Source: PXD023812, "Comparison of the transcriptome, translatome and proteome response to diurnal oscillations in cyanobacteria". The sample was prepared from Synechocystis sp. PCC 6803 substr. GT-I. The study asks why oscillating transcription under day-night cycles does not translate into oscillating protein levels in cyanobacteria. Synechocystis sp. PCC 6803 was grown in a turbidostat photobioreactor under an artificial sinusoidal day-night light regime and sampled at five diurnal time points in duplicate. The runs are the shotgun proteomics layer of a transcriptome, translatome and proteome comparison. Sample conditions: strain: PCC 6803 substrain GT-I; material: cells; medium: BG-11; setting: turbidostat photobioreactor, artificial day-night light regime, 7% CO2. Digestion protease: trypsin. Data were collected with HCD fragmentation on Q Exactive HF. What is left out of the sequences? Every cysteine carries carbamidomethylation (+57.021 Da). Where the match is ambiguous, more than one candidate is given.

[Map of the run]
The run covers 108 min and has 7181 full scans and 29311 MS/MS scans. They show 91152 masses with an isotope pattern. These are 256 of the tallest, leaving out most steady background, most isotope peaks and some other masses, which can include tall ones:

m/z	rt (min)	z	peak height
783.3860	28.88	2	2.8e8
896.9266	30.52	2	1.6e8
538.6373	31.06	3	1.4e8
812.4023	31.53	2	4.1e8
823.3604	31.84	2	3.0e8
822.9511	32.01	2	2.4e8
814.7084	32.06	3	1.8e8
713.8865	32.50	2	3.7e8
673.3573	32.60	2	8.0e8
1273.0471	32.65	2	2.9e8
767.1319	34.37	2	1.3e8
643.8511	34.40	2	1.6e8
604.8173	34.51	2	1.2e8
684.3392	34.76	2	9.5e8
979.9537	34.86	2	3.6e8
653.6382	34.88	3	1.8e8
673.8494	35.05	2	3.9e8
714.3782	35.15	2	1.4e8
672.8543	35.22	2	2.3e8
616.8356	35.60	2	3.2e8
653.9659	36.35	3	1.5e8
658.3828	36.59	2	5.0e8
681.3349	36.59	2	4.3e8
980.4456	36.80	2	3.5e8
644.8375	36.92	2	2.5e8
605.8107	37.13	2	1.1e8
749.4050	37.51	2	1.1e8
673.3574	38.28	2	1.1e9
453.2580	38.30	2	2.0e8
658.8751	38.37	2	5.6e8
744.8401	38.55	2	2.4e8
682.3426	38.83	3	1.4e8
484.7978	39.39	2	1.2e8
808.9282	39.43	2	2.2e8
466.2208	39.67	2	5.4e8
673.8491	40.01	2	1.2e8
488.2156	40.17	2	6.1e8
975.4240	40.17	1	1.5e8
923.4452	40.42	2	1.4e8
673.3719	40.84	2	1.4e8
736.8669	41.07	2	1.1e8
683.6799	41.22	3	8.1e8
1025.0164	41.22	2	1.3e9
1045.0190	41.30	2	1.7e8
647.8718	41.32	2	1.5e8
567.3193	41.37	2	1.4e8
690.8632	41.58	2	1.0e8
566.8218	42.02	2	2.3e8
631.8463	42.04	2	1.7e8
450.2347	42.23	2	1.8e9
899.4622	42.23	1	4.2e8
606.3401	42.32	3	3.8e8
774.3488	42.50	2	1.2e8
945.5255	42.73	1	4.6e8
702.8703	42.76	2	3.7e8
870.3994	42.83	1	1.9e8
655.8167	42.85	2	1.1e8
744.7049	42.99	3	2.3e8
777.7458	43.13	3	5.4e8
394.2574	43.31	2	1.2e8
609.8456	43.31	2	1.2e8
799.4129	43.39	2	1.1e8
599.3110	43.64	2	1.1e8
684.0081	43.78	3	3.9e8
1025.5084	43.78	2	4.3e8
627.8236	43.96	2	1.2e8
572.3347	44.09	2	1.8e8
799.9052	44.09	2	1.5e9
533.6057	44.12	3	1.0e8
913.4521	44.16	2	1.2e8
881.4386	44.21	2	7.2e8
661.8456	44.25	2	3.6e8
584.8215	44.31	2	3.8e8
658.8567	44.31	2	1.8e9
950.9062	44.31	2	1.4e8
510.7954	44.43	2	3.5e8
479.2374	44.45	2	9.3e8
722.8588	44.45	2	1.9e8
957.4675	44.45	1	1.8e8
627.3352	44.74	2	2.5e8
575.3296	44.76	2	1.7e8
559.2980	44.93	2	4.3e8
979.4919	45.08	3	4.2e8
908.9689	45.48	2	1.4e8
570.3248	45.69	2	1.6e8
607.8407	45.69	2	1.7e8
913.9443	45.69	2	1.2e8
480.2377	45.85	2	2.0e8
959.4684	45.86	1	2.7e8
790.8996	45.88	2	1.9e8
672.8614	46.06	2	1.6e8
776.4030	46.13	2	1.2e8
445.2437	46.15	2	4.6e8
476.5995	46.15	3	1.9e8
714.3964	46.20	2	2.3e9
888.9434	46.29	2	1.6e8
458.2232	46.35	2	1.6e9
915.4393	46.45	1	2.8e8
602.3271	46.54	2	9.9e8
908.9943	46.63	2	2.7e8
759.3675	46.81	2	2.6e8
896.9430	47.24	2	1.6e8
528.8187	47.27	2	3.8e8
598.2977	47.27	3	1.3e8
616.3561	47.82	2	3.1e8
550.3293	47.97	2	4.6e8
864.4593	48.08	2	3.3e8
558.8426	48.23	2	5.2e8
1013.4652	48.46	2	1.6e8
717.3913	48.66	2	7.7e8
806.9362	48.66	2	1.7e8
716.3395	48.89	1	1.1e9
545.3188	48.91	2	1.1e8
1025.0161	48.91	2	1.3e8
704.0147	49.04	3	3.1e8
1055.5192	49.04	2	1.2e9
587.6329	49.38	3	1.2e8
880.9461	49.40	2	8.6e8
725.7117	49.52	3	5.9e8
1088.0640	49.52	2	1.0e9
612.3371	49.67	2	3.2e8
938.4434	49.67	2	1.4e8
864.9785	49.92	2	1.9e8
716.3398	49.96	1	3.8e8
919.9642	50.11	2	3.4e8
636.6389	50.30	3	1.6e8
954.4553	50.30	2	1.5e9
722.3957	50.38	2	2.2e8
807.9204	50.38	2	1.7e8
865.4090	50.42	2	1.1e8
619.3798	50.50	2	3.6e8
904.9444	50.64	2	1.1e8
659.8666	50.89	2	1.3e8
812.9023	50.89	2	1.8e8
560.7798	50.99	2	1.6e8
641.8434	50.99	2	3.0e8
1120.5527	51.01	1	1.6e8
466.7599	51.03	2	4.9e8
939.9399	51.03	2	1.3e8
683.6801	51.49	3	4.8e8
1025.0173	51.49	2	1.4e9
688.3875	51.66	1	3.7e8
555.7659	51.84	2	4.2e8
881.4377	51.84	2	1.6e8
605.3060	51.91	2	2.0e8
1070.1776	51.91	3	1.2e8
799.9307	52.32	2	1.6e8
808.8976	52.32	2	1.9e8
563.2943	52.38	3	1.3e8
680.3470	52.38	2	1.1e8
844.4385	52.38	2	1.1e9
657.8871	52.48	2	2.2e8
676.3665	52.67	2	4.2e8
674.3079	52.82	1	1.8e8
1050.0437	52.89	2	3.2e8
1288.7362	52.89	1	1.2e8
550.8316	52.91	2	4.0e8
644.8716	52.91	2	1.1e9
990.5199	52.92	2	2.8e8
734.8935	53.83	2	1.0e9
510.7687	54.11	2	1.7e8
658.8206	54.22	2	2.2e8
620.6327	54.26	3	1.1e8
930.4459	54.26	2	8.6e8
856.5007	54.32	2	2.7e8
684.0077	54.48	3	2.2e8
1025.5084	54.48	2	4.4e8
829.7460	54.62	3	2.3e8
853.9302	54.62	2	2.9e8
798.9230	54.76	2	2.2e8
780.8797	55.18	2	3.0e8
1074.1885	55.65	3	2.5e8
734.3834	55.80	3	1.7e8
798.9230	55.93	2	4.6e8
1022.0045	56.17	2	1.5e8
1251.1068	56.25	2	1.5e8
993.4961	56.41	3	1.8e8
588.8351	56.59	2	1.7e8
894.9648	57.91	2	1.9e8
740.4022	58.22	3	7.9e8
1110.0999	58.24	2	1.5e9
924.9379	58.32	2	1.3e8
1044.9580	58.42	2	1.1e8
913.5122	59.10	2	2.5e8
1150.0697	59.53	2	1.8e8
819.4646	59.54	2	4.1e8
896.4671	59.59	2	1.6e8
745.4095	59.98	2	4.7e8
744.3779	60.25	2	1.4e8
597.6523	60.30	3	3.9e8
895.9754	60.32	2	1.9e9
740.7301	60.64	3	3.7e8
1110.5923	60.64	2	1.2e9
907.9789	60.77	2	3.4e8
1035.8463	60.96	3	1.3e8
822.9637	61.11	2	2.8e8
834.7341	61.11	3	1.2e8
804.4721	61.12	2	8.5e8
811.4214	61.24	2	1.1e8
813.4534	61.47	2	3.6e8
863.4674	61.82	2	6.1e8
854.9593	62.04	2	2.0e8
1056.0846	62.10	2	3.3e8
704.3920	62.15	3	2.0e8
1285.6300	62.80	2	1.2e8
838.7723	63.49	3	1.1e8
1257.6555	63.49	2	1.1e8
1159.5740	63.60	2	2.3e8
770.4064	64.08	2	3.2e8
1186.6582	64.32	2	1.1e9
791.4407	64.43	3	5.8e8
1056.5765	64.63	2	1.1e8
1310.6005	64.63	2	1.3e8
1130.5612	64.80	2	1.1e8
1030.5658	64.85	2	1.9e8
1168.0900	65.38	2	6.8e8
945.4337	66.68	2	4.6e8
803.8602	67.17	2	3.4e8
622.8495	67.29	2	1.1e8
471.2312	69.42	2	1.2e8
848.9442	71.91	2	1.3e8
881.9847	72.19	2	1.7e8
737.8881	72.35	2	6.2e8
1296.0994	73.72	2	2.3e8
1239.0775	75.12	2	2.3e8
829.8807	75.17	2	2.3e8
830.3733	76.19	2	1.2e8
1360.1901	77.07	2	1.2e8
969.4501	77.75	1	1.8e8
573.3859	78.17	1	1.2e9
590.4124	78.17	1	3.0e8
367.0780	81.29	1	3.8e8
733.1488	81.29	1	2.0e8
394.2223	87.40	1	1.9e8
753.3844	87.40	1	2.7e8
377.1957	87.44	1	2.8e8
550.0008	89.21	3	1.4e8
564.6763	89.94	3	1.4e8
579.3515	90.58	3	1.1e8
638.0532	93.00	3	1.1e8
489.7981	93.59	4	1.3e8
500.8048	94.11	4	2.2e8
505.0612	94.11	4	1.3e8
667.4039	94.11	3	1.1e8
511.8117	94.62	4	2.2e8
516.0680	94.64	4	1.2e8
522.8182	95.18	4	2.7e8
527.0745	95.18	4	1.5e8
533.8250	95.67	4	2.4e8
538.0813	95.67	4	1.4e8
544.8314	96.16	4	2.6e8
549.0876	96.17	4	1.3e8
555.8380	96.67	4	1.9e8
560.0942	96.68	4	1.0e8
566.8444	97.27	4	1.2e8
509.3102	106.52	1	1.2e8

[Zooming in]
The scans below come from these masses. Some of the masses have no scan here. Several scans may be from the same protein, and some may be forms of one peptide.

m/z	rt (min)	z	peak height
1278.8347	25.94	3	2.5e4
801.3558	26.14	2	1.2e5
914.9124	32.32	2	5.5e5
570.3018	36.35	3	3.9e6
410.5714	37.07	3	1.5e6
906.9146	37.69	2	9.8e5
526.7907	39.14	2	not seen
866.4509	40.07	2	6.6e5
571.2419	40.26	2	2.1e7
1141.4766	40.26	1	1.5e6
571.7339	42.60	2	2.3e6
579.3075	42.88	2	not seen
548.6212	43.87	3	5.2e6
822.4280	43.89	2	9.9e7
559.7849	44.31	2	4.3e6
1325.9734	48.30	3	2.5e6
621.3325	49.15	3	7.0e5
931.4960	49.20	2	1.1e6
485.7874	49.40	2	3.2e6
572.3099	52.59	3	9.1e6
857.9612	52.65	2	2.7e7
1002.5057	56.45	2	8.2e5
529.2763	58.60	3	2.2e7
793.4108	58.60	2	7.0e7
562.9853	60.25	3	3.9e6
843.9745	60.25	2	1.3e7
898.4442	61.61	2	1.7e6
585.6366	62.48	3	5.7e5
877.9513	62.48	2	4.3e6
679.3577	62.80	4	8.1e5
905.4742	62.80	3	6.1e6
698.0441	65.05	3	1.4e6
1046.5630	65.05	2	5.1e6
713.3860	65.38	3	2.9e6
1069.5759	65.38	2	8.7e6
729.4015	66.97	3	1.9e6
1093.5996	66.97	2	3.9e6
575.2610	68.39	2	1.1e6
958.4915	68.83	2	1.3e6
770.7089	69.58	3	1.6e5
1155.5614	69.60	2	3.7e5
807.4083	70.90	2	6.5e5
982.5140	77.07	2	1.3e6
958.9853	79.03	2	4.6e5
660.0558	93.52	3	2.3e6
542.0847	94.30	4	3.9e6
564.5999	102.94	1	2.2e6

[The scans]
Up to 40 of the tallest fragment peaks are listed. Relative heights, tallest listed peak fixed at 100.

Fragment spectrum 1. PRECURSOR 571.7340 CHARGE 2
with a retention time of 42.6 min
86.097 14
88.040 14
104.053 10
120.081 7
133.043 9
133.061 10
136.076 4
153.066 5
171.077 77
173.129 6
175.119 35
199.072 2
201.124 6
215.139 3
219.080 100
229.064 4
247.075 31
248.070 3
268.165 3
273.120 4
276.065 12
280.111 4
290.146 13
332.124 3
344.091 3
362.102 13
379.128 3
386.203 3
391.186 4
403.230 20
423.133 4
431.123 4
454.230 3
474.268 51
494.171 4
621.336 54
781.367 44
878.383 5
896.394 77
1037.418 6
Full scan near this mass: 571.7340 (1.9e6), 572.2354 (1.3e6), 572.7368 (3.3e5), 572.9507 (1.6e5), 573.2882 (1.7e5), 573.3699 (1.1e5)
Matched peaks: 86.097 is imm L/I, 88.040 is a1, 104.053 is imm M, 120.081 is imm F, 133.043 is imm C(cam), 175.119 is y1, 219.080 is a2, 229.064 is b2-H2O, 247.075 is b2, 248.070 is N[+0.9840]C-CO internal, 273.120 is y2-NH3, 276.065 is N[+0.9840]C internal, 290.146 is y2, 344.091 is b3-H2O, 362.102 is b3, 386.203 is y3-NH3, 391.186 is y6^2, 403.230 is y3, 423.133 is N[+0.9840]CF internal, 474.268 is y4, 494.171 is N[+0.9840]CFA internal, 621.336 is y5, 781.367 is y6, 878.383 is y7-H2O, 896.394 is y7
Match: DMN[+0.9840]CFALDR 99%
Source protein: Inorganic pyrophosphatase (ppa, P80507)

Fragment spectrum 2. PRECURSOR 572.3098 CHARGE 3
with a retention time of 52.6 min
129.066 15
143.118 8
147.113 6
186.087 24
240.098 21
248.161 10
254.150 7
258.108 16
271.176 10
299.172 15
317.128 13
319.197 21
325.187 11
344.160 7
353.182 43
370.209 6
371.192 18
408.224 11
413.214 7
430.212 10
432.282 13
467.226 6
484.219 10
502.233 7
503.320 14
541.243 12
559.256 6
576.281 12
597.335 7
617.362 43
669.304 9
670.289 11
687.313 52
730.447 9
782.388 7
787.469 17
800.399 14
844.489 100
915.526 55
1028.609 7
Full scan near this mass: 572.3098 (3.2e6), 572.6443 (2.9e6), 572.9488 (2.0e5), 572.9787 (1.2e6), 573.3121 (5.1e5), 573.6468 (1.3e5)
Matched peaks: 129.066 is AG internal, 147.113 is y1, 186.087 is GQ internal, 240.098 is b2-H2O, 248.161 is y2, 258.108 is b2, 299.172 is GQI internal, 317.128 is MGQ internal, 319.197 is y3, 353.182 is b3-H2O, 370.209 is GQIA internal, 371.192 is b3, 430.212 is QLMG internal, 432.282 is y4, 484.219 is b4-H2O, 502.233 is b4, 503.320 is y5, 541.243 is b5-H2O, 559.256 is b5, 617.362 is y6, 669.304 is b6-H2O, 670.289 is b6-NH3, 687.313 is b6, 730.447 is y7, 782.388 is b7-H2O, 787.469 is y8, 800.399 is b7, 844.489 is y9, 915.526 is y10, 1028.609 is y11
Match: EQLMGQIAGGINALATK 99%
Source protein: Large ribosomal subunit protein uL10 (rplJ, P23350)

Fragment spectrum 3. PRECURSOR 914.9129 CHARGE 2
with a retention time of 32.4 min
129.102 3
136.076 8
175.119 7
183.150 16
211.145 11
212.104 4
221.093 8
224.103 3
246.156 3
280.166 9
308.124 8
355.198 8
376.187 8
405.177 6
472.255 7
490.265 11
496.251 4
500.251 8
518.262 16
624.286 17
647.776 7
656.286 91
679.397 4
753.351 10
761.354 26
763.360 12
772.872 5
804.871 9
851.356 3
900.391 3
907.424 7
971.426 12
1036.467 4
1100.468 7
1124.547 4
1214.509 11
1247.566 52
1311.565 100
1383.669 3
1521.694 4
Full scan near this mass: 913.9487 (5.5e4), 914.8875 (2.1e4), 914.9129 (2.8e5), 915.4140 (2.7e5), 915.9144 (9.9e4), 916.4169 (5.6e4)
Matched peaks: 136.076 is imm Y, 175.119 is y1, 183.150 is PL-CO internal, 211.145 is PL internal, 212.104 is PN internal, 221.093 is b2, 246.156 is y2, 308.124 is b3, 355.198 is GSPL internal, 405.177 is b4, 490.265 is a5, 496.251 is y4, 500.251 is b5-H2O, 518.262 is b5, 624.286 is y11-CH4SO^2, 647.776 is y11-NH3^2, 656.286 is y11^2, 753.351 is y6, 761.354 is y13^2, 772.872 is y14-CH4SO^2, 804.871 is y14^2, 900.391 is y7, 907.424 is y8-CH4SO, 971.426 is y8, 1036.467 is y9-CH4SO, 1100.468 is y9, 1214.509 is y10, 1247.566 is y11-CH4SO, 1311.565 is y11, 1521.694 is y13
Match: YGSPLPNEAM[+15.9949]QESYAR 99%
Source protein: Exopolysaccharide export protein (epsB, P72877)

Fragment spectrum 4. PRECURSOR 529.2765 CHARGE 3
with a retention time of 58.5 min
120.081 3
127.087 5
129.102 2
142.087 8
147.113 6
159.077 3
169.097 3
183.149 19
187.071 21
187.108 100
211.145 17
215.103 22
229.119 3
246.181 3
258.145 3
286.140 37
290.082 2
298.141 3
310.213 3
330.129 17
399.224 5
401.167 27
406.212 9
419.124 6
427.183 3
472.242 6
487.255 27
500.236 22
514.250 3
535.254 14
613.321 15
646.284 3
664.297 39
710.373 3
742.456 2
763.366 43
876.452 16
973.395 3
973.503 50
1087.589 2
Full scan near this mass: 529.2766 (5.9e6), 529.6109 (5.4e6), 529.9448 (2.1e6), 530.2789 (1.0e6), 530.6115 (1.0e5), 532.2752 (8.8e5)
Matched peaks: 129.102 is y1-H2O, 147.113 is y1, 159.077 is DA-CO internal, 183.149 is LP-CO internal, 187.071 is DA internal, 187.108 is a2, 211.145 is LP internal, 215.103 is b2, 229.119 is VE internal, 246.181 is y2, 286.140 is VDA internal, 290.082 is EC internal, 310.213 is VLP internal, 330.129 is b3, 399.224 is DAVL internal, 401.167 is b4, 406.212 is y3, 419.124 is EEC internal, 472.242 is a5, 487.255 is y8^2, 500.236 is b5, 535.254 is y4, 613.321 is b6, 646.284 is y5-H2O, 664.297 is y5, 710.373 is b7, 763.366 is y6, 876.452 is y7, 973.503 is y8
Match: DVDAVLPLVEECVK 99%
Source protein: Inorganic pyrophosphatase (ppa, P80507)

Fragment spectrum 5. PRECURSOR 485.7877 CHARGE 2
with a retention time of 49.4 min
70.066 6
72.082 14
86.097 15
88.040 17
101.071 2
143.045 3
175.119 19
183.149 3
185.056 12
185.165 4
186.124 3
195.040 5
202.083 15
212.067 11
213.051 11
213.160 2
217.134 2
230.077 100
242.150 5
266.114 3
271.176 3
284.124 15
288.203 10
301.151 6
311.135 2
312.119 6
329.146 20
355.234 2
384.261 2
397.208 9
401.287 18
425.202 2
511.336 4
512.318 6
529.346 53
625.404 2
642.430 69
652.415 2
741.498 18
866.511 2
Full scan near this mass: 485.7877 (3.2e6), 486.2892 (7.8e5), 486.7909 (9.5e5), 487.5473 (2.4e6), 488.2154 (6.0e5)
Matched peaks: 72.082 is imm V, 86.097 is imm L/I, 88.040 is a1, 101.071 is imm Q, 175.119 is y1, 185.165 is VL-CO internal, 202.083 is a2, 212.067 is b2-H2O, 213.051 is b2-NH3, 213.160 is VL internal, 230.077 is b2, 242.150 is LQ internal, 271.176 is y2-NH3, 288.203 is y2, 301.151 is a3, 311.135 is b3-H2O, 312.119 is b3-NH3, 329.146 is b3, 355.234 is LQL internal, 384.261 is y3-NH3, 401.287 is y3, 425.202 is b4-NH3, 511.336 is y4-H2O, 512.318 is y4-NH3, 529.346 is y4, 625.404 is y5-NH3, 642.430 is y5, 741.498 is y6
Match: DNVLQLIR 99%
Source protein: Exopolysaccharide export protein (epsB, P72877)

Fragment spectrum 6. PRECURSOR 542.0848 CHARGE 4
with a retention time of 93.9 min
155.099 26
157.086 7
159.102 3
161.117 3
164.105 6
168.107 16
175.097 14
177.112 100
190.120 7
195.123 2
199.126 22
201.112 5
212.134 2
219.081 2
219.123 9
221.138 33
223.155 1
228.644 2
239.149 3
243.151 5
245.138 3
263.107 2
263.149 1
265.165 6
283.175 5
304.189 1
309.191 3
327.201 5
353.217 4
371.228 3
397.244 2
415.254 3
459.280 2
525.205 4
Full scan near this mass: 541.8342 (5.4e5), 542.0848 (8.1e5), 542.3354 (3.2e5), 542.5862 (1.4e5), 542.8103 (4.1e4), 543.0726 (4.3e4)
Matched peaks: nothing assigned
Match: none found

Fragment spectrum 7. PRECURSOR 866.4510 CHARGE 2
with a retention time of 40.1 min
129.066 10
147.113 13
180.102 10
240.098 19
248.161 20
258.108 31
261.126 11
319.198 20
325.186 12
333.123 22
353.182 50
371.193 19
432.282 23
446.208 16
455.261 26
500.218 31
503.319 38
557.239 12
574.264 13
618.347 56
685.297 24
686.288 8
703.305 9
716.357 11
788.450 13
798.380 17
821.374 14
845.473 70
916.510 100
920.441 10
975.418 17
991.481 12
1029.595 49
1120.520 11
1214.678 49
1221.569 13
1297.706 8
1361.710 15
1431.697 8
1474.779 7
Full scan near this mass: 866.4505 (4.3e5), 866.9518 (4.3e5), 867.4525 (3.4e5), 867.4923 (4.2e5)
Against scan 2, the neutral mass is about 16.98 Da heavier. The peaks in common include scan 2's b2, b3, y1, y2, y3, y4 and y5.
Matched peaks: 129.066 is AG internal, 147.113 is y1, 240.098 is b2-H2O, 248.161 is y2, 258.108 is b2, 261.126 is LM[+15.9949] internal, 319.198 is y3, 333.123 is M[+15.9949]GQ internal, 353.182 is b3-H2O, 371.193 is b3, 432.282 is y4, 446.208 is QLM[+15.9949]G internal, 500.218 is b4-H2O, 503.319 is y5, 557.239 is b5-H2O, 618.347 is y6, 685.297 is b6-H2O, 686.288 is b6-NH3, 703.305 is b6, 788.450 is y8, 798.380 is b7-H2O, 845.473 is y9, 916.510 is y10, 1029.595 is y11, 1214.678 is y13, 1297.706 is y14-CH4SO, 1361.710 is y14
Match: EQLM[+15.9949]GQIAGGIN[+0.9840]ALATK 99%
Source protein: Large ribosomal subunit protein uL10 (rplJ, P23350)

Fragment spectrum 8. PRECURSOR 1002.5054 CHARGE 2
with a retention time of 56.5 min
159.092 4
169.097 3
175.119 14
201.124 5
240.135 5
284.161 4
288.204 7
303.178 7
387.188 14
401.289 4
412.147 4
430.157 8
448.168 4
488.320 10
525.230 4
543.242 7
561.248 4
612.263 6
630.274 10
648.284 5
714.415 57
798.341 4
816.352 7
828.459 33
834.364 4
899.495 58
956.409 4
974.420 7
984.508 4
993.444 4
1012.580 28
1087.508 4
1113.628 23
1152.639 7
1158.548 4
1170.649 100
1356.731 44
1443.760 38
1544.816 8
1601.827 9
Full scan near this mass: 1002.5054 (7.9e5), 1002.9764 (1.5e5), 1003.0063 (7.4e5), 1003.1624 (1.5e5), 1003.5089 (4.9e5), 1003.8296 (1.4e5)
Matched peaks: 159.092 is imm W, 175.119 is y1, 201.124 is b2, 288.204 is y2, 401.289 is y3, 488.320 is y4, 543.242 is b6-H2O, 561.248 is b6, 630.274 is b7-H2O, 648.284 is b7, 714.415 is y6, 816.352 is b8-H2O, 828.459 is y7, 834.364 is b8, 899.495 is y8, 974.420 is b10-H2O, 1012.580 is y9, 1087.508 is b11-H2O, 1113.628 is y10, 1152.639 is y11-H2O, 1158.548 is b12-H2O, 1170.649 is y11, 1356.731 is y12, 1443.760 is y13, 1544.816 is y14, 1601.827 is y15
Match: LSDSGTSWGTIANPESLLR 99%
Source protein: Slr1287 protein (slr1287, P74202)

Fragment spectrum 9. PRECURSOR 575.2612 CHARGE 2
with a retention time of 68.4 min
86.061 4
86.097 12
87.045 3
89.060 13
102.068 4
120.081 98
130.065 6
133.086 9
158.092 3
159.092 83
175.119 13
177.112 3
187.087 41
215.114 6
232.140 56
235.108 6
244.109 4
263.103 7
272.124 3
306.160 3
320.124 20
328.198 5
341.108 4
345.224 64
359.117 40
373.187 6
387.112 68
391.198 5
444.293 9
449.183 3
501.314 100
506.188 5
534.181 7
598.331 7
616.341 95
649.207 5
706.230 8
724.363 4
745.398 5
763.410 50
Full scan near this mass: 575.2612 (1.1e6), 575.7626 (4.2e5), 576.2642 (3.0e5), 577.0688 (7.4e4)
Matched peaks: nothing assigned
Match: unknown

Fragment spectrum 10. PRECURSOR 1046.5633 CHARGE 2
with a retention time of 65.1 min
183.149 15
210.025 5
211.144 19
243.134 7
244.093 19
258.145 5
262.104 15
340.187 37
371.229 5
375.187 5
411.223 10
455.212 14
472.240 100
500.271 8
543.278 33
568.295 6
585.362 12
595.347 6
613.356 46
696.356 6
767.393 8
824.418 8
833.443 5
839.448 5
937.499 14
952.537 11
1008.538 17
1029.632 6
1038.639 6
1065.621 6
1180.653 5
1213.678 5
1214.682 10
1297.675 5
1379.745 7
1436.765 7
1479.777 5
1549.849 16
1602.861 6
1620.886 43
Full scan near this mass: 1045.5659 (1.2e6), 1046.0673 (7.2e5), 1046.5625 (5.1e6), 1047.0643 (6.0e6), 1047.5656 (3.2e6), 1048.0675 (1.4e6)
Matched peaks: 183.149 is IP-CO internal, 211.144 is IP internal, 243.134 is EL internal, 244.093 is y2-H2O, 258.145 is b2, 262.104 is y2, 340.187 is IPE internal, 375.187 is y3, 411.223 is APLE internal, 455.212 is y4-NH3, 472.240 is y4, 500.271 is b4, 543.278 is y5, 568.295 is PEILD internal, 585.362 is a5, 595.347 is b5-H2O, 613.356 is b5, 696.356 is y7-NH3, 767.393 is y8-NH3, 839.448 is b7, 952.537 is b8, 1065.621 is b9, 1180.653 is b10, 1379.745 is b12, 1436.765 is b13, 1479.777 is y14, 1549.849 is b14, 1620.886 is b15
Match: KEELIPEILDQAGIAPLEN 99%
Source protein: Methylenetetrahydrofolate reductase (slr2141, P73677)

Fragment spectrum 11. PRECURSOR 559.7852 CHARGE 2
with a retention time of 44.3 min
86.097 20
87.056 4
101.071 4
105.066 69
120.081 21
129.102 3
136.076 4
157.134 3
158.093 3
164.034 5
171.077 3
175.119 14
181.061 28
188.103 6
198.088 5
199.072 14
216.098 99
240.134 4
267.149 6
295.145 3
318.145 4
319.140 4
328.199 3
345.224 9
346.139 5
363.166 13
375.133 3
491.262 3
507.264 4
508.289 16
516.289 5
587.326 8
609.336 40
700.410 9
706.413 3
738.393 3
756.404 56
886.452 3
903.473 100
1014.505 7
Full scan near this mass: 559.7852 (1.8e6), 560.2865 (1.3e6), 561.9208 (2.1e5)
Matched peaks: 86.097 is imm L/I, 101.071 is imm Q, 120.081 is imm F, 136.076 is imm Y, 158.093 is y1-NH3, 175.119 is y1, 188.103 is a2, 198.088 is b2-H2O, 199.072 is b2-NH3, 216.098 is b2, 267.149 is FF-CO internal, 295.145 is FF internal, 328.199 is y3-NH3, 345.224 is y3, 346.139 is b3-NH3, 363.166 is b3, 491.262 is y4-NH3, 507.264 is y8-H2O^2, 508.289 is y4, 609.336 is y5, 738.393 is y6-H2O, 756.404 is y6, 886.452 is y7-NH3, 903.473 is y7, 1014.505 is y8-NH3
Match: SQFFTYGLR 99%
Source protein: Sll1239 protein (sll1239, P74001)
Probably mixed in: GFNVLAGGGLGR (2+, m/z 559.31): 319.140 is b3, 516.289 is y6, 587.326 is y7, 700.410 is y8

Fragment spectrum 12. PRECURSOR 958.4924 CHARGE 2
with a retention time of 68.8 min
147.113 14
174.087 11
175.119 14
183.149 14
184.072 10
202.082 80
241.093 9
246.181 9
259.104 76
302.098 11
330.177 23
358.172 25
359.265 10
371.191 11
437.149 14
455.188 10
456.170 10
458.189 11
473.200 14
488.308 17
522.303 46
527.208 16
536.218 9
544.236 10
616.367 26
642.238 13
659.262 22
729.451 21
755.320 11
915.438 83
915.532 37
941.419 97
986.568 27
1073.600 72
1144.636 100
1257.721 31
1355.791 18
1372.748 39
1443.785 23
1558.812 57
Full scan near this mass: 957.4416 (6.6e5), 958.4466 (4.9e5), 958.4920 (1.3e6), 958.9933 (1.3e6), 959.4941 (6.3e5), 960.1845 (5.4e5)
Matched peaks: 147.113 is y1, 174.087 is a2, 184.072 is b2-H2O, 202.082 is b2, 241.093 is b3-H2O, 246.181 is y2, 259.104 is b3, 302.098 is DAD internal, 330.177 is a4, 358.172 is b4, 359.265 is y3, 371.191 is IQE internal, 455.188 is b5-H2O, 456.170 is b5-NH3, 473.200 is b5, 488.308 is y4, 527.208 is b6-NH3, 544.236 is b6, 616.367 is y5, 642.238 is b7-NH3, 659.262 is b7, 729.451 is y6, 755.320 is b8-NH3, 915.532 is y7, 986.568 is y8, 1073.600 is y9, 1144.636 is y10, 1257.721 is y11, 1372.748 is y12, 1443.785 is y13, 1558.812 is y14
Match: NSGVDADIASAWIQELVK 99%
Source protein: Sll1239 protein (sll1239, P74001)

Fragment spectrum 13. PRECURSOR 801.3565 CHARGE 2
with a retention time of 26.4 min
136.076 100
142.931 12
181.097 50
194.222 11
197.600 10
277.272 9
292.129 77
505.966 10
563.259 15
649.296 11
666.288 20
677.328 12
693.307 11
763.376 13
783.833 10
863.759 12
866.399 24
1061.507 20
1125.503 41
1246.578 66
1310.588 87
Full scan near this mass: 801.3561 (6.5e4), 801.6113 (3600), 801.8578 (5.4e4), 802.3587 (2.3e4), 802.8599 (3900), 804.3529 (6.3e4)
Matched peaks: 136.076 is imm Y, 292.129 is b2, 563.259 is y9^2, 666.288 is y5, 866.399 is y7, 1061.507 is y9-CH4SO, 1125.503 is y9, 1246.578 is y11-CH4SO, 1310.588 is y11
Match: YQGQMQSLSEQM[+15.9949]R 80% / YQGQM[+15.9949]QSLSEQMR 10%
Localization is not certain.
Source protein: Sll0858 protein (sll0858, P73742)

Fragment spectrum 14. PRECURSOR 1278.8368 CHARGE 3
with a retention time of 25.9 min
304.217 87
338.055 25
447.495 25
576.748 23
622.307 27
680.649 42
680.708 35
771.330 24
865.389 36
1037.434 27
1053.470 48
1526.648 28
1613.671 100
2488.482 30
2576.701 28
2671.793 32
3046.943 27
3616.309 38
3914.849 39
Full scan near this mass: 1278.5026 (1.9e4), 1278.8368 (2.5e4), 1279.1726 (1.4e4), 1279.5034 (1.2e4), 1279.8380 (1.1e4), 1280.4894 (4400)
Matched peaks: nothing assigned
Match: no confident match

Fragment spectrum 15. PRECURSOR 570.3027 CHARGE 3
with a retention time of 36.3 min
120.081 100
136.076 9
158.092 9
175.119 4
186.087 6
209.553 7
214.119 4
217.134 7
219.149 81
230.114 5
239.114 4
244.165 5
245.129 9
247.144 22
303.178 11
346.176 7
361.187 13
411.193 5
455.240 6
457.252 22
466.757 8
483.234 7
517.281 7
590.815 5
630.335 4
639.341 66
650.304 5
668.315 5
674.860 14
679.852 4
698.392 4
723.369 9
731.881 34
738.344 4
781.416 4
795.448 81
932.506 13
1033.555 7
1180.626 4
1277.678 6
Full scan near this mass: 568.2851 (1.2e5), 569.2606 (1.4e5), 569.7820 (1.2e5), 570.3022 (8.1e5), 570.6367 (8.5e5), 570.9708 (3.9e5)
Matched peaks: 120.081 is imm F, 158.092 is y1-NH3, 175.119 is y1, 186.087 is NA internal, 214.119 is VN internal, 217.134 is PF-CO internal, 219.149 is a2, 239.114 is TH internal, 245.129 is PF internal, 247.144 is b2, 346.176 is PFT internal, 361.187 is b3, 457.252 is y4, 466.757 is y8^2, 483.234 is PFTH internal, 517.281 is y9^2, 590.815 is y10^2, 630.335 is y11-H2O^2, 639.341 is y11^2, 674.860 is y12^2, 698.392 is y6, 723.369 is y13-NH3^2, 731.881 is y13^2, 781.416 is y14^2, 795.448 is y7, 932.506 is y8, 1033.555 is y9, 1180.626 is y10, 1277.678 is y11
Match: FVNAPFTHPQIPQGR 99%
Source protein: Serine esterase (sll1284, P73192)

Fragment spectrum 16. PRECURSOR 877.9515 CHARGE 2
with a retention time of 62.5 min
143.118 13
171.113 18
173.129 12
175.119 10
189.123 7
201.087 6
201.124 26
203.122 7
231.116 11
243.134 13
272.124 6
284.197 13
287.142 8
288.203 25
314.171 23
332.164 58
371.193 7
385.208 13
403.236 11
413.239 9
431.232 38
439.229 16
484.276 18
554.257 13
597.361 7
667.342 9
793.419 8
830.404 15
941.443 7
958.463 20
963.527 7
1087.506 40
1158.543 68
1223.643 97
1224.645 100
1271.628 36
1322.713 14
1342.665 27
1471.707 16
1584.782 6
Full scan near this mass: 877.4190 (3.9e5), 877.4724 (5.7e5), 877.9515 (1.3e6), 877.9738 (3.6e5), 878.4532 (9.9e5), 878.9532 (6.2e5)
Matched peaks: 143.118 is a2, 171.113 is b2, 175.119 is y1, 201.087 is EA internal, 243.134 is LE internal, 284.197 is b3, 314.171 is LEA internal, 385.208 is EALA internal, 413.239 is b4, 439.229 is y3, 484.276 is b5, 554.257 is y4, 597.361 is b6, 667.342 is y5, 830.404 is y6, 941.443 is y7-NH3, 958.463 is y7, 1087.506 is y8, 1158.543 is y9, 1271.628 is y10, 1342.665 is y11, 1471.707 is y12, 1584.782 is y13
Match: AVLEALAEQYLDYTR 99%
Source protein: Exopolysaccharide export protein (epsB, P72877)
Probably mixed in: SIMVVPYAVYLNDIR (2+, m/z 876.97): 201.124 is b2, 288.203 is y2, 332.164 is b3, 431.232 is b4, 793.419 is y6, 963.527 is y8, 1223.643 is y10, 1322.713 is y11

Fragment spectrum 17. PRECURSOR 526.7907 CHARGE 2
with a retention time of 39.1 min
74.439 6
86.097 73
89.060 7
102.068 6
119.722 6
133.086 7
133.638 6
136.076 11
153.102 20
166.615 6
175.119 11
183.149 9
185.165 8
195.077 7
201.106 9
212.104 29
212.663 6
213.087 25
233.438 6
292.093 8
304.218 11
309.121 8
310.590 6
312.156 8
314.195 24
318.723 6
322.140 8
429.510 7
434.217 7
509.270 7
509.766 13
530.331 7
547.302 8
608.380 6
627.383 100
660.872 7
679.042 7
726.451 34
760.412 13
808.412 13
Matched peaks: 86.097 is imm L/I, 175.119 is y1, 195.077 is b2-NH3, 212.104 is b2, 213.087 is PD internal, 309.121 is b3-H2O, 312.156 is PDV internal, 314.195 is y5^2, 530.331 is y4, 627.383 is y5, 726.451 is y6
Match: NPDVPELIR 99%
Source protein: Argininosuccinate lyase (argH, P73257)

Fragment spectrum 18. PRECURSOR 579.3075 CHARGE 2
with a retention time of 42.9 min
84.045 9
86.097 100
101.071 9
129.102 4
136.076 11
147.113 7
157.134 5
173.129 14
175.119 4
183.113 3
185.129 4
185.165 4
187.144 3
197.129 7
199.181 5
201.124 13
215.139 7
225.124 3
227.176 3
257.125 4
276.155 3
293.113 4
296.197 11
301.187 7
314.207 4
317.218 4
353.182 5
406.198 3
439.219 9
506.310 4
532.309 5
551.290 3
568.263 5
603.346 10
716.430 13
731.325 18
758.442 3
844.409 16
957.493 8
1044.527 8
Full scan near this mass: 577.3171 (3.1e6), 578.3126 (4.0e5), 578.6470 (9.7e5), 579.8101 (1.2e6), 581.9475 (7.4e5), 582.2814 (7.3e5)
Matched peaks: 84.045 is imm E-H2O, 86.097 is imm L/I, 129.102 is y1-H2O, 136.076 is imm Y, 147.113 is y1, 173.129 is a2, 183.113 is b2-H2O, 199.181 is IL-CO internal, 201.124 is b2, 227.176 is IL internal, 276.155 is y2, 293.113 is YE internal, 296.197 is b3-H2O, 314.207 is b3, 406.198 is LYE internal, 439.219 is y3, 568.263 is y4, 731.325 is y5, 844.409 is y6, 957.493 is y7, 1044.527 is y8
Match: LSILYEYEK 99%
Source protein: Sll1239 protein (sll1239, P74001)
Probably mixed in: EIQQYNQILASQGLK (3+, m/z 578.31): 317.218 is y3, 532.309 is y5, 603.346 is y6, 716.430 is y7

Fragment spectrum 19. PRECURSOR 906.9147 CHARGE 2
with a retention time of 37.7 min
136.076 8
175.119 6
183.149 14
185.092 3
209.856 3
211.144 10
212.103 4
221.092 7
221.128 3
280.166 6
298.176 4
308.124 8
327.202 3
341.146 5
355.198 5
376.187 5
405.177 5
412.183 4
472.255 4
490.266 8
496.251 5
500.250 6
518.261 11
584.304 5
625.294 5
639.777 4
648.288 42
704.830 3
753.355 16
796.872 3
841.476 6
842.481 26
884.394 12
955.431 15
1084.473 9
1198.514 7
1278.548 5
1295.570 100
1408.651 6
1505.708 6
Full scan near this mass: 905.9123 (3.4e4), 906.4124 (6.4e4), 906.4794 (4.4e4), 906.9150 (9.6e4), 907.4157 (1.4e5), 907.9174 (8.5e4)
Against scan 3, the neutral mass is about 16.00 Da lighter. The peaks in common include scan 3's b2, b3, b4, b5, y1, y4 and y6. Shifted by that mass: that scan's y7 to 884.394, y8 to 955.431, y9 to 1084.473, y10 to 1198.514, y11 to 1295.570.
Matched peaks: 136.076 is imm Y, 175.119 is y1, 183.149 is PL-CO internal, 185.092 is SP internal, 211.144 is PL internal, 212.103 is PN internal, 221.092 is b2, 280.166 is SPL-H2O internal, 298.176 is SPL internal, 308.124 is b3, 341.146 is PNE internal, 355.198 is GSPL internal, 405.177 is b4, 412.183 is PNEA internal, 490.266 is a5, 496.251 is y4, 500.250 is b5-H2O, 518.261 is b5, 625.294 is y5, 639.777 is y11-NH3^2, 648.288 is y11^2, 704.830 is y12^2, 753.355 is y6, 796.872 is y14^2, 884.394 is y7, 955.431 is y8, 1084.473 is y9, 1198.514 is y10, 1278.548 is y11-NH3, 1295.570 is y11, 1408.651 is y12, 1505.708 is y13
Match: YGSPLPNEAMQESYAR 99%
Source protein: Exopolysaccharide export protein (epsB, P72877)

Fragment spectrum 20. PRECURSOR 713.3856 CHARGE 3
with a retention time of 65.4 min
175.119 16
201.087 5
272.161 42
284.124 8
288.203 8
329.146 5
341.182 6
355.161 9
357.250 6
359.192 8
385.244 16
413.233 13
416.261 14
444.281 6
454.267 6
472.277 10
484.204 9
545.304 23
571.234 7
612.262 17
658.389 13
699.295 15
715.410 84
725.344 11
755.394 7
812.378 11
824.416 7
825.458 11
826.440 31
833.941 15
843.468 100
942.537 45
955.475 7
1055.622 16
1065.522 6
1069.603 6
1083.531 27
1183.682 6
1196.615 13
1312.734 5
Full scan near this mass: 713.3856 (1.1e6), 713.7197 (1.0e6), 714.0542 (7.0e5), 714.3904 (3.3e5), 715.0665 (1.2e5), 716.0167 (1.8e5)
Matched peaks: 175.119 is y1, 201.087 is EA internal, 272.161 is b3, 284.124 is PGE internal, 288.203 is y2, 329.146 is AEQ internal, 355.161 is PGEA internal, 357.250 is a4, 385.244 is b4, 413.233 is y7-H2O^2, 416.261 is y3, 444.281 is a5, 454.267 is b5-H2O, 472.277 is b5, 484.204 is PGEAE internal, 545.304 is y4, 612.262 is PGEAEQ internal, 658.389 is y5, 715.410 is y6, 755.394 is b8, 825.458 is y7-H2O, 833.941 is y15^2, 843.468 is y7, 942.537 is y8, 955.475 is b10, 1055.622 is y9, 1065.522 is b11-H2O, 1083.531 is b11, 1183.682 is y10, 1196.615 is b12
Match: TGIISPGEAEQLVQGLEQIR 99%
Source protein: Argininosuccinate lyase (argH, P73257)

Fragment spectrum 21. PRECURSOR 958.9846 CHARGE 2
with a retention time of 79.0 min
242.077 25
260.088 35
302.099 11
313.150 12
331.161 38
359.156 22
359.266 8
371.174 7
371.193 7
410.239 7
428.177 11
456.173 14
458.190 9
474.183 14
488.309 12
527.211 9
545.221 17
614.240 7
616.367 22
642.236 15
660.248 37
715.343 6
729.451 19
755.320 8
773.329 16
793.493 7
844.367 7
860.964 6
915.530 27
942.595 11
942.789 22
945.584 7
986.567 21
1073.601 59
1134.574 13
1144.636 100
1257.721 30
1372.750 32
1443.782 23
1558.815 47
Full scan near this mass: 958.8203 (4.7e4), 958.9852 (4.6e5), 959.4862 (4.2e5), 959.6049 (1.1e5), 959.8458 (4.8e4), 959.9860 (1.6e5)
Against scan 12, the neutral mass is about 0.98 Da heavier. Recurring here: that scan's y7, y8, y9, y10, y11, y12, y13 and y14. Moved by the same mass: that scan's b3 to 260.088, b4 to 359.156, b5 to 474.183, b6 to 545.221, b7 to 660.248.
Matched peaks: 242.077 is b3-H2O, 260.088 is b3, 302.099 is DAD internal, 331.161 is a4, 359.156 is b4, 359.266 is y3, 371.193 is IQE internal, 456.173 is b5-H2O, 474.183 is b5, 488.309 is y4, 527.211 is b6-H2O, 545.221 is b6, 616.367 is y5, 642.236 is b7-H2O, 660.248 is b7, 729.451 is y6, 755.320 is b8-H2O, 773.329 is b8, 844.367 is b9, 915.530 is y7, 986.567 is y8, 1073.601 is y9, 1144.636 is y10, 1257.721 is y11, 1372.750 is y12, 1443.782 is y13, 1558.815 is y14
Match: N[+0.9840]SGVDADIASAWIQELVK 99%
Source protein: Sll1239 protein (sll1239, P74001)

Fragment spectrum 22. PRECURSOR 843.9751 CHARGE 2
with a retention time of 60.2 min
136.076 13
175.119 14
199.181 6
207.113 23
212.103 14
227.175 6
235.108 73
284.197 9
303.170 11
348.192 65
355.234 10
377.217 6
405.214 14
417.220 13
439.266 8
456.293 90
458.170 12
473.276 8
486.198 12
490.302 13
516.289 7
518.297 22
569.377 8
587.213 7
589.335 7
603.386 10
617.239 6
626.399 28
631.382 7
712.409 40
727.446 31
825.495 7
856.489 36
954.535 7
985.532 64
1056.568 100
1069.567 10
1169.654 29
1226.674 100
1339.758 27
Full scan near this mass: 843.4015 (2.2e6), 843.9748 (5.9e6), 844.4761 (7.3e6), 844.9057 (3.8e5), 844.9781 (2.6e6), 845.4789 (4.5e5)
Matched peaks: 136.076 is imm Y, 175.119 is y1, 199.181 is LL-CO internal, 207.113 is a2, 227.175 is LL internal, 235.108 is b2, 284.197 is LLG internal, 348.192 is b3, 355.234 is LGLA internal, 439.266 is y4-NH3, 456.293 is y4, 490.302 is a5, 518.297 is b5, 569.377 is y5, 603.386 is a6, 626.399 is y6, 631.382 is b6, 727.446 is y7, 856.489 is y8, 985.532 is y9, 1056.568 is y10, 1169.654 is y11, 1226.674 is y12, 1339.758 is y13
Match: AYLLGLAEETGIPLAR 99%
Source protein: Serine esterase (sll1284, P73192)

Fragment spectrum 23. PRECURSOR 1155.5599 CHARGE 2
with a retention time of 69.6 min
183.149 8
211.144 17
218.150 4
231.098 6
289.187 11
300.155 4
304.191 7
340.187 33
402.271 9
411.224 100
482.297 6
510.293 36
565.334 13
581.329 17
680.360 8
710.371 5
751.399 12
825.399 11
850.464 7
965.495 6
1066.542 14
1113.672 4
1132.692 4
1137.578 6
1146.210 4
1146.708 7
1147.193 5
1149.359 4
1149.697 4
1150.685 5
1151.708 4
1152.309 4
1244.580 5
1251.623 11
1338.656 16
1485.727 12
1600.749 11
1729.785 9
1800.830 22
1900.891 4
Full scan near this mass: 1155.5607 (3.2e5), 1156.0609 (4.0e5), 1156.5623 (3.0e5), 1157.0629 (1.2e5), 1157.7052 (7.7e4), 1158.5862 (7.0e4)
Matched peaks: 183.149 is a2, 211.144 is b2, 218.150 is y2, 289.187 is y3, 300.155 is EAV internal, 340.187 is b3, 402.271 is y4, 411.224 is b4, 482.297 is a5, 510.293 is b5, 565.334 is y5, 581.329 is b6, 680.360 is y6, 710.371 is b7, 751.399 is y7, 825.399 is b8, 850.464 is y8, 965.495 is y9, 1066.542 is y10, 1137.578 is y11, 1244.580 is b12, 1251.623 is y12, 1338.656 is y13, 1485.727 is y14, 1600.749 is y15, 1729.785 is y16, 1800.830 is y17
Match: [+26.0157]-LAEAVAEDFSNATDVADYLAAK 90%
Source protein: Argininosuccinate lyase (argH, P73257)

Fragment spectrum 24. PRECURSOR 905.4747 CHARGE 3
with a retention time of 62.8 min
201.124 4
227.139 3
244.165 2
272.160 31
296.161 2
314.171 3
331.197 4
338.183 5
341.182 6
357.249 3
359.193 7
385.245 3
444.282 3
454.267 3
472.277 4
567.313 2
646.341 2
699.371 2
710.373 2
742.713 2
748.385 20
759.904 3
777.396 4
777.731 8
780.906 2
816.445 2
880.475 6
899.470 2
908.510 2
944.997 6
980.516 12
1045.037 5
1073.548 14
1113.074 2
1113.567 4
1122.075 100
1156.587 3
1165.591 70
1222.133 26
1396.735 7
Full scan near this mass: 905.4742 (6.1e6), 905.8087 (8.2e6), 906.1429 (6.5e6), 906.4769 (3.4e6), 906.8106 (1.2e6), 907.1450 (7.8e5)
Against scan 20, the neutral mass is about 576.27 Da heavier. Shared peaks include scan 20's b3, b4 and b5. Moved by the same mass, divided by the ion's charge: scan 20's y15^2 to 1122.075 (y19^2 here).
Matched peaks: 201.124 is IS internal, 244.165 is a3, 272.160 is b3, 338.183 is y2, 357.249 is a4, 385.245 is b4, 444.282 is a5, 454.267 is b5-H2O, 472.277 is b5, 646.341 is y10^2, 710.373 is y11^2, 759.904 is y12^2, 816.445 is y13^2, 880.475 is y14^2, 899.470 is p-H2O^3, 944.997 is y15^2, 980.516 is y16^2, 1045.037 is y17^2, 1073.548 is y18^2, 1113.074 is y19-H2O^2, 1113.567 is y19-NH3^2, 1122.075 is y19^2, 1156.587 is y20-H2O^2, 1165.591 is y20^2, 1222.133 is y21^2
Match: TGIISPGEAEQLVQGLEQIRQEYR 99%
Source protein: Argininosuccinate lyase (argH, P73257)

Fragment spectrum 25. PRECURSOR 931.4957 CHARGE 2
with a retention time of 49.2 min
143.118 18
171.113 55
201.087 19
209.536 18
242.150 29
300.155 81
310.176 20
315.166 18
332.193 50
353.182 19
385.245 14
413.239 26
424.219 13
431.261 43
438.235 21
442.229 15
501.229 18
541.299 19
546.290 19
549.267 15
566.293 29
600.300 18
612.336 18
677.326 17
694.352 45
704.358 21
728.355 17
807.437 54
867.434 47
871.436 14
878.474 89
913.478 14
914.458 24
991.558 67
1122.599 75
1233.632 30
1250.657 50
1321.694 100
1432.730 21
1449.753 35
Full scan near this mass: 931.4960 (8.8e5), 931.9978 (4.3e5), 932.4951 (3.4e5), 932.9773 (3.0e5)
Matched peaks: 143.118 is a2, 171.113 is b2, 201.087 is AE internal, 242.150 is LQ internal, 300.155 is b3, 310.176 is y2, 385.245 is a4, 413.239 is b4, 438.235 is y3, 442.229 is AELQ internal, 541.299 is b5, 549.267 is y4-NH3, 566.293 is y4, 612.336 is b6, 677.326 is y5-NH3, 694.352 is y5, 807.437 is y6, 871.436 is b8, 878.474 is y7, 991.558 is y8, 1122.599 is y9, 1233.632 is y10-NH3, 1250.657 is y10, 1321.694 is y11, 1432.730 is y12-NH3, 1449.753 is y12
Match: VAELQAQMLALQQQYK 99%
Source protein: Exopolysaccharide export protein (epsB, P72877)

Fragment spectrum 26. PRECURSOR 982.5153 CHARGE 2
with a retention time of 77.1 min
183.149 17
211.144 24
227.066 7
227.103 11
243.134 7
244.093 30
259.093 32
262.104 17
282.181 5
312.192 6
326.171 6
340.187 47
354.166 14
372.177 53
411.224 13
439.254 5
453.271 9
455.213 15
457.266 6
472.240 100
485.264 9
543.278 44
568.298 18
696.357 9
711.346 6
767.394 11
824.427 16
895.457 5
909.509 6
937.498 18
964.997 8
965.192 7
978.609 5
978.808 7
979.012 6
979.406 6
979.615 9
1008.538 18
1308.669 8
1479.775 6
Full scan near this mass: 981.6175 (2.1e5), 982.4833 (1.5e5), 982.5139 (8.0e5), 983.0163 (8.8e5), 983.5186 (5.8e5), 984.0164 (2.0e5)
Compared with scan 10, the neutral mass is about 128.10 Da lighter. Shared peaks include that scan's y2, y4, y5 and y14. Moved by the same mass: scan 10's b4 to 372.177 (b3 here), b5 to 485.264 (b4 here), b13 to 1308.669 (b12 here).
Matched peaks: 183.149 is IP-CO internal, 211.144 is IP internal, 227.103 is PE internal, 243.134 is EL internal, 244.093 is y2-H2O, 259.093 is b2, 262.104 is y2, 282.181 is IAP internal, 340.187 is IPE internal, 354.166 is b3-H2O, 372.177 is b3, 411.224 is APLE internal, 453.271 is ELIP internal, 455.213 is y4-NH3, 457.266 is a4, 472.240 is y4, 485.264 is b4, 543.278 is y5, 568.298 is PEILD internal, 696.357 is y7-NH3, 767.394 is y8-NH3, 895.457 is y9-NH3, 1308.669 is b12, 1479.775 is y14
Match: EELIPEILDQAGIAPLEN 99%
Source protein: Methylenetetrahydrofolate reductase (slr2141, P73677)

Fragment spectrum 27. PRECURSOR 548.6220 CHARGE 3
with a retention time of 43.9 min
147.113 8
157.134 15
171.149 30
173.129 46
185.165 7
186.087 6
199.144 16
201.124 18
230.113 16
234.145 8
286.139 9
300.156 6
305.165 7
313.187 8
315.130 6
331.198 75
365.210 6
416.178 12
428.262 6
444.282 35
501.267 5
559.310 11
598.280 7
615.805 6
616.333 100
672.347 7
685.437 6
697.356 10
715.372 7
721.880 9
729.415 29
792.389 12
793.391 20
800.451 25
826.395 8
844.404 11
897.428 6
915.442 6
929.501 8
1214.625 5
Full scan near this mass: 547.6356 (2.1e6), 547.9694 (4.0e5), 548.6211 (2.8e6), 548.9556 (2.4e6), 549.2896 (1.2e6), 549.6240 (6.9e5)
Matched peaks: 147.113 is y1, 173.129 is a2, 201.124 is b2, 230.113 is TQ internal, 234.145 is y2, 286.139 is ADV internal, 300.156 is y6-NH3^2, 313.187 is y3-H2O, 315.130 is QAD internal, 331.198 is y3, 365.210 is y7^2, 416.178 is TQAD internal, 444.282 is y4, 501.267 is b5, 559.310 is y5, 598.280 is b6-H2O, 616.333 is y6, 697.356 is b7-H2O, 729.415 is y7, 800.451 is y8, 826.395 is b8-H2O, 844.404 is b8, 897.428 is b9-H2O, 915.442 is b9, 929.501 is y9, 1214.625 is y12
Match: SLTQADVEAIGDLPSK 99%
Source protein: Large ribosomal subunit protein uL10 (rplJ, P23350)

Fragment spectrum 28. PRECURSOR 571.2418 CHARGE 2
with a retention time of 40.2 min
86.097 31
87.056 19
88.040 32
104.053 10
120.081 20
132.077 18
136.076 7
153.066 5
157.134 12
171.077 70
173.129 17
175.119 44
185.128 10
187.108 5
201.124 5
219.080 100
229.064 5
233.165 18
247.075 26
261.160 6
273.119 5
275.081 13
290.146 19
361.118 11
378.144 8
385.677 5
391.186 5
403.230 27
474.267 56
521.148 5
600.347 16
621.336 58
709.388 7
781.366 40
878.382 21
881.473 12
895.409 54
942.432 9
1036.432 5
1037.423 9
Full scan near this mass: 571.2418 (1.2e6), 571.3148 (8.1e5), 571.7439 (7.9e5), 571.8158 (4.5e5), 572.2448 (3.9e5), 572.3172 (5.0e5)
Relative to scan 1, the neutral mass is about 0.98 Da lighter. Recurring here: scan 1's b2, y1, y2, y3, y4, y5, y6 and y6^2. Shifted by that mass: scan 1's b3 to 361.118, y7 to 895.409.
Matched peaks: 86.097 is imm L/I, 87.056 is imm N, 88.040 is a1, 104.053 is imm M, 120.081 is imm F, 157.134 is AL-CO internal, 175.119 is y1, 185.128 is AL internal, 219.080 is a2, 229.064 is b2-H2O, 247.075 is b2, 273.119 is y2-NH3, 275.081 is NC internal, 290.146 is y2, 361.118 is b3, 391.186 is y6^2, 403.230 is y3, 474.267 is y4, 521.148 is b4, 621.336 is y5, 781.366 is y6, 878.382 is y7-NH3, 895.409 is y7
Match: DMNCFALDR 99%
Source protein: Inorganic pyrophosphatase (ppa, P80507)

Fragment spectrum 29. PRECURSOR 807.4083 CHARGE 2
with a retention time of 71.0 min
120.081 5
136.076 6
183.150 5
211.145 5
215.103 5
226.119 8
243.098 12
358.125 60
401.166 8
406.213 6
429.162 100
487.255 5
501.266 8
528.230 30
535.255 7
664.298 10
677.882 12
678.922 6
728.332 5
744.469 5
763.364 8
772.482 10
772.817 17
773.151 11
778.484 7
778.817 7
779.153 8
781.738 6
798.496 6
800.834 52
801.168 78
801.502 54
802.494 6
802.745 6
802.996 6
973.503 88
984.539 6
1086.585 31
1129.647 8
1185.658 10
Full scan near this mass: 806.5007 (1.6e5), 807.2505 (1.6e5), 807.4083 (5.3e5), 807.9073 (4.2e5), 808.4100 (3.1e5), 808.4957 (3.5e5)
Against scan 4, the neutral mass is about 27.99 Da heavier. Shared peaks include scan 4's y3, y4, y5, y6, y8 and y8^2. Shifted by that mass: that scan's b2 to 243.098, b3 to 358.125, b4 to 429.162, b5 to 528.230.
Matched peaks: 183.150 is LP-CO internal, 211.145 is LP internal, 215.103 is a2, 243.098 is b2, 358.125 is b3, 401.166 is a4, 406.213 is y3, 429.162 is b4, 487.255 is y8^2, 528.230 is b5, 535.255 is y4, 664.298 is y5, 728.332 is PLVEEC internal, 763.364 is y6, 973.503 is y8, 1086.585 is y9, 1185.658 is y10
Match: [+27.9949]-DVDAVLPLVEECVK 85%
Source protein: Inorganic pyrophosphatase (ppa, P80507)

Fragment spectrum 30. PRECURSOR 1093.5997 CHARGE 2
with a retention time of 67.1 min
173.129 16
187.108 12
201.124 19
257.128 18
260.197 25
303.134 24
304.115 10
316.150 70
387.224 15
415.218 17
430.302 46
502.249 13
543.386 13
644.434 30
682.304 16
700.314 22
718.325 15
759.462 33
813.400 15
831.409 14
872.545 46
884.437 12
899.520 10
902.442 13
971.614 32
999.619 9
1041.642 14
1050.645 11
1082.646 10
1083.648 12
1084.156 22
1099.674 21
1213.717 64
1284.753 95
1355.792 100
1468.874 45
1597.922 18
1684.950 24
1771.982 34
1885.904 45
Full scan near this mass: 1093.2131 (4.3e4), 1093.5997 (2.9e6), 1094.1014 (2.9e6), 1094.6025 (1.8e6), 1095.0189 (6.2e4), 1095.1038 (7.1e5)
Matched peaks: 173.129 is a2, 187.108 is VS internal, 201.124 is b2, 260.197 is y2, 304.115 is SSE internal, 316.150 is b3, 387.224 is a4, 415.218 is b4, 430.302 is y4, 502.249 is b5, 543.386 is y5, 644.434 is y6, 700.314 is b7-H2O, 718.325 is b7, 759.462 is y7, 813.400 is b8-H2O, 831.409 is b8, 872.545 is y8, 884.437 is b9-H2O, 902.442 is b9, 971.614 is y9, 1082.646 is y10-NH3, 1083.648 is y10-NH3 13C, 1099.674 is y10, 1213.717 is y11, 1284.753 is y12, 1355.792 is y13, 1468.874 is y14, 1597.922 is y15, 1684.950 is y16, 1771.982 is y17
Match: SLDVSSELAANQVIDTIGILK 99%
Source protein: Sll1239 protein (sll1239, P74001)

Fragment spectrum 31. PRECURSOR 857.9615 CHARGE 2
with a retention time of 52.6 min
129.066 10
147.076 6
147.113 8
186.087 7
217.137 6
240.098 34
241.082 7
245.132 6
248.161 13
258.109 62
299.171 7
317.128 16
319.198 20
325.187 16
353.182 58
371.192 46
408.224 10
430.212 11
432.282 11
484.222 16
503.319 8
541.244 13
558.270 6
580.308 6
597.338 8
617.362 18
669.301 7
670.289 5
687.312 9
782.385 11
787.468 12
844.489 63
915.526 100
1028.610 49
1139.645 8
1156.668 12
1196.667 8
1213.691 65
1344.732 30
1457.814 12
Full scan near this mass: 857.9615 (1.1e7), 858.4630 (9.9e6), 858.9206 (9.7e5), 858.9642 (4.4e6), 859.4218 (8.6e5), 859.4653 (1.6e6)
The same neutral mass as scan 2, in a different charge state and at about the same time. Shared peaks include scan 2's y3, y4, y5, y6, y8, y9, y10 and y11.
Matched peaks: 129.066 is AG internal, 147.113 is y1, 186.087 is GQ internal, 217.137 is LM-CO internal, 240.098 is b2-H2O, 241.082 is b2-NH3, 245.132 is LM internal, 248.161 is y2, 258.109 is b2, 299.171 is GQI internal, 317.128 is MGQ internal, 319.198 is y3, 353.182 is b3-H2O, 371.192 is b3, 430.212 is QLMG internal, 432.282 is y4, 484.222 is b4-H2O, 503.319 is y5, 541.244 is b5-H2O, 617.362 is y6, 669.301 is b6-H2O, 670.289 is b6-NH3, 687.312 is b6, 782.385 is b7-H2O, 787.468 is y8, 844.489 is y9, 915.526 is y10, 1028.610 is y11, 1139.645 is y12-NH3, 1156.668 is y12, 1196.667 is y13-NH3, 1213.691 is y13, 1344.732 is y14, 1457.814 is y15
Match: EQLMGQIAGGINALATK 99%
Source protein: Large ribosomal subunit protein uL10 (rplJ, P23350)

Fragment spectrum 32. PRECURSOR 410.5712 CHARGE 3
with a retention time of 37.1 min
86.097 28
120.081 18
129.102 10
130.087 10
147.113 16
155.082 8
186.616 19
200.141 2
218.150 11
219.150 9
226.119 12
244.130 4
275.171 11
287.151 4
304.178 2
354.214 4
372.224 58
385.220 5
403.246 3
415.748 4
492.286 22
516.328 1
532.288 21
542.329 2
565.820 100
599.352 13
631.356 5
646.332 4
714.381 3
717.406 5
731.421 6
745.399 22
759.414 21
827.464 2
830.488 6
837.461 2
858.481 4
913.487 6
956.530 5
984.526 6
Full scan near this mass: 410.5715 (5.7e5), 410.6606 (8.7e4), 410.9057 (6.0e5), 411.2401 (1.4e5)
Matched peaks: 86.097 is imm L/I, 120.081 is imm F, 129.102 is y1-H2O, 130.087 is y1-NH3, 147.113 is y1, 403.246 is RFV internal, 516.328 is b4, 714.381 is y6, 717.406 is a6, 745.399 is b6
Match: LRFVNDQLPK 80% / LRFVDNQLPK 5%
These differ by one swap of neighbours.
Source protein: Exopolysaccharide export protein (epsB, P72877), if the peptide is right

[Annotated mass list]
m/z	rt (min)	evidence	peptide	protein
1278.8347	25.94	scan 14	not assigned	-
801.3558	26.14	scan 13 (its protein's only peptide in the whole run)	YQGQMQSLSEQM[+15.9949]R (site uncertain)	Sll0858 protein (P73742) (rests on one peptide)
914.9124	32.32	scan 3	YGSPLPNEAM[+15.9949]QESYAR	epsB
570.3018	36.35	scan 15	FVNAPFTHPQIPQGR	Serine esterase (P73192)
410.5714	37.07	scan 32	LRFVNDQLPK (uncertain)	epsB, if the peptide is right
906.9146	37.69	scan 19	YGSPLPNEAMQESYAR	epsB
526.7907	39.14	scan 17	NPDVPELIR	argH
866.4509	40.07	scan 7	EQLM[+15.9949]GQIAGGIN[+0.9840]ALATK	rplJ
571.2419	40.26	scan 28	DMNCFALDR	ppa
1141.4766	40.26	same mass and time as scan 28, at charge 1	DMNCFALDR	ppa
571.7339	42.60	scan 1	DMN[+0.9840]CFALDR	ppa
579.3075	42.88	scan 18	LSILYEYEK	Sll1239 protein (P74001)
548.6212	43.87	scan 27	SLTQADVEAIGDLPSK	rplJ
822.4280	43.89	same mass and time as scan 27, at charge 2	SLTQADVEAIGDLPSK	rplJ
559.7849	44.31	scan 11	SQFFTYGLR	Sll1239 protein (P74001)
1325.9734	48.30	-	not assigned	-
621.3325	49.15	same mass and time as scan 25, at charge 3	VAELQAQMLALQQQYK	epsB
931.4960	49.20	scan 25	VAELQAQMLALQQQYK	epsB
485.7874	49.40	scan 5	DNVLQLIR	epsB
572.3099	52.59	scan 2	EQLMGQIAGGINALATK	rplJ
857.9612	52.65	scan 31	EQLMGQIAGGINALATK	rplJ
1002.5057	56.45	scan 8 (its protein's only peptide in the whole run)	LSDSGTSWGTIANPESLLR	Slr1287 protein (P74202) (rests on one peptide)
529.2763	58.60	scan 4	DVDAVLPLVEECVK	ppa
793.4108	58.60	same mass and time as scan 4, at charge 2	DVDAVLPLVEECVK	ppa
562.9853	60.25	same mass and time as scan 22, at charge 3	AYLLGLAEETGIPLAR	Serine esterase (P73192)
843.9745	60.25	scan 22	AYLLGLAEETGIPLAR	Serine esterase (P73192)
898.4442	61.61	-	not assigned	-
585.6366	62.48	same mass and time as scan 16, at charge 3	AVLEALAEQYLDYTR	epsB
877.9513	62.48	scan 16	AVLEALAEQYLDYTR	epsB
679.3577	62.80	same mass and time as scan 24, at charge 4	TGIISPGEAEQLVQGLEQIRQEYR	argH
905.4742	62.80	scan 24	TGIISPGEAEQLVQGLEQIRQEYR	argH
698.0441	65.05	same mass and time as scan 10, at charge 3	KEELIPEILDQAGIAPLEN	Methylenetetrahydrofolate reductase (P73677)
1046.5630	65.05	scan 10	KEELIPEILDQAGIAPLEN	Methylenetetrahydrofolate reductase (P73677)
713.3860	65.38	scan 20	TGIISPGEAEQLVQGLEQIR	argH
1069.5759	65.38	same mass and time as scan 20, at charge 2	TGIISPGEAEQLVQGLEQIR	argH
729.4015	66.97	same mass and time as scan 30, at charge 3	SLDVSSELAANQVIDTIGILK	Sll1239 protein (P74001)
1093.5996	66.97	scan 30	SLDVSSELAANQVIDTIGILK	Sll1239 protein (P74001)
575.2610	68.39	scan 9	not assigned	-
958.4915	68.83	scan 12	NSGVDADIASAWIQELVK	Sll1239 protein (P74001)
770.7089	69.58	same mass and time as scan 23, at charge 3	[+26.0157]-LAEAVAEDFSNATDVADYLAAK	argH
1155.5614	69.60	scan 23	[+26.0157]-LAEAVAEDFSNATDVADYLAAK	argH
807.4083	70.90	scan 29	[+27.9949]-DVDAVLPLVEECVK	ppa
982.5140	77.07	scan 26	EELIPEILDQAGIAPLEN	Methylenetetrahydrofolate reductase (P73677)
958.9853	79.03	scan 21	N[+0.9840]SGVDADIASAWIQELVK	Sll1239 protein (P74001)
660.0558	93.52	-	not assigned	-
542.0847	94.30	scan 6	not assigned	-
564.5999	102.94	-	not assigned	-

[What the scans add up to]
- Scans 1, 4, 28 and 29: 2 peptides of Inorganic pyrophosphatase (ppa, P80507). These scans cover residues 34-42 and 153-166 of its 169 residues.
- Scans 2, 7, 27 and 31: 2 peptides of Large ribosomal subunit protein uL10 (rplJ, P23350). These scans cover residues 118-150 of its 173 residues.
- Scans 3, 5, 16, 19 and 25: 4 peptides of Exopolysaccharide export protein (epsB, P72877). These scans cover residues 169-183, 208-223, 321-328 and 511-526 of its 756 residues. Scan 32 may belong here too.
- Scans 10 and 26: 2 peptides of Methylenetetrahydrofolate reductase (slr2141, P73677). These scans cover residues 322-340 of its 340 residues.
- Scans 11, 12, 18, 21 and 30: 4 peptides of Sll1239 protein (sll1239, P74001). These scans cover residues 62-70, 98-106, 114-131 and 136-156 of its 178 residues.
- Scans 15 and 22: 2 peptides of Serine esterase (sll1284, P73192). These scans cover residues 53-67 and 89-104 of its 204 residues.
- Scans 17, 20, 23 and 24: 4 peptides of Argininosuccinate lyase (argH, P73257). These scans cover residues 49-72, 286-294 and 358-379 of its 461 residues.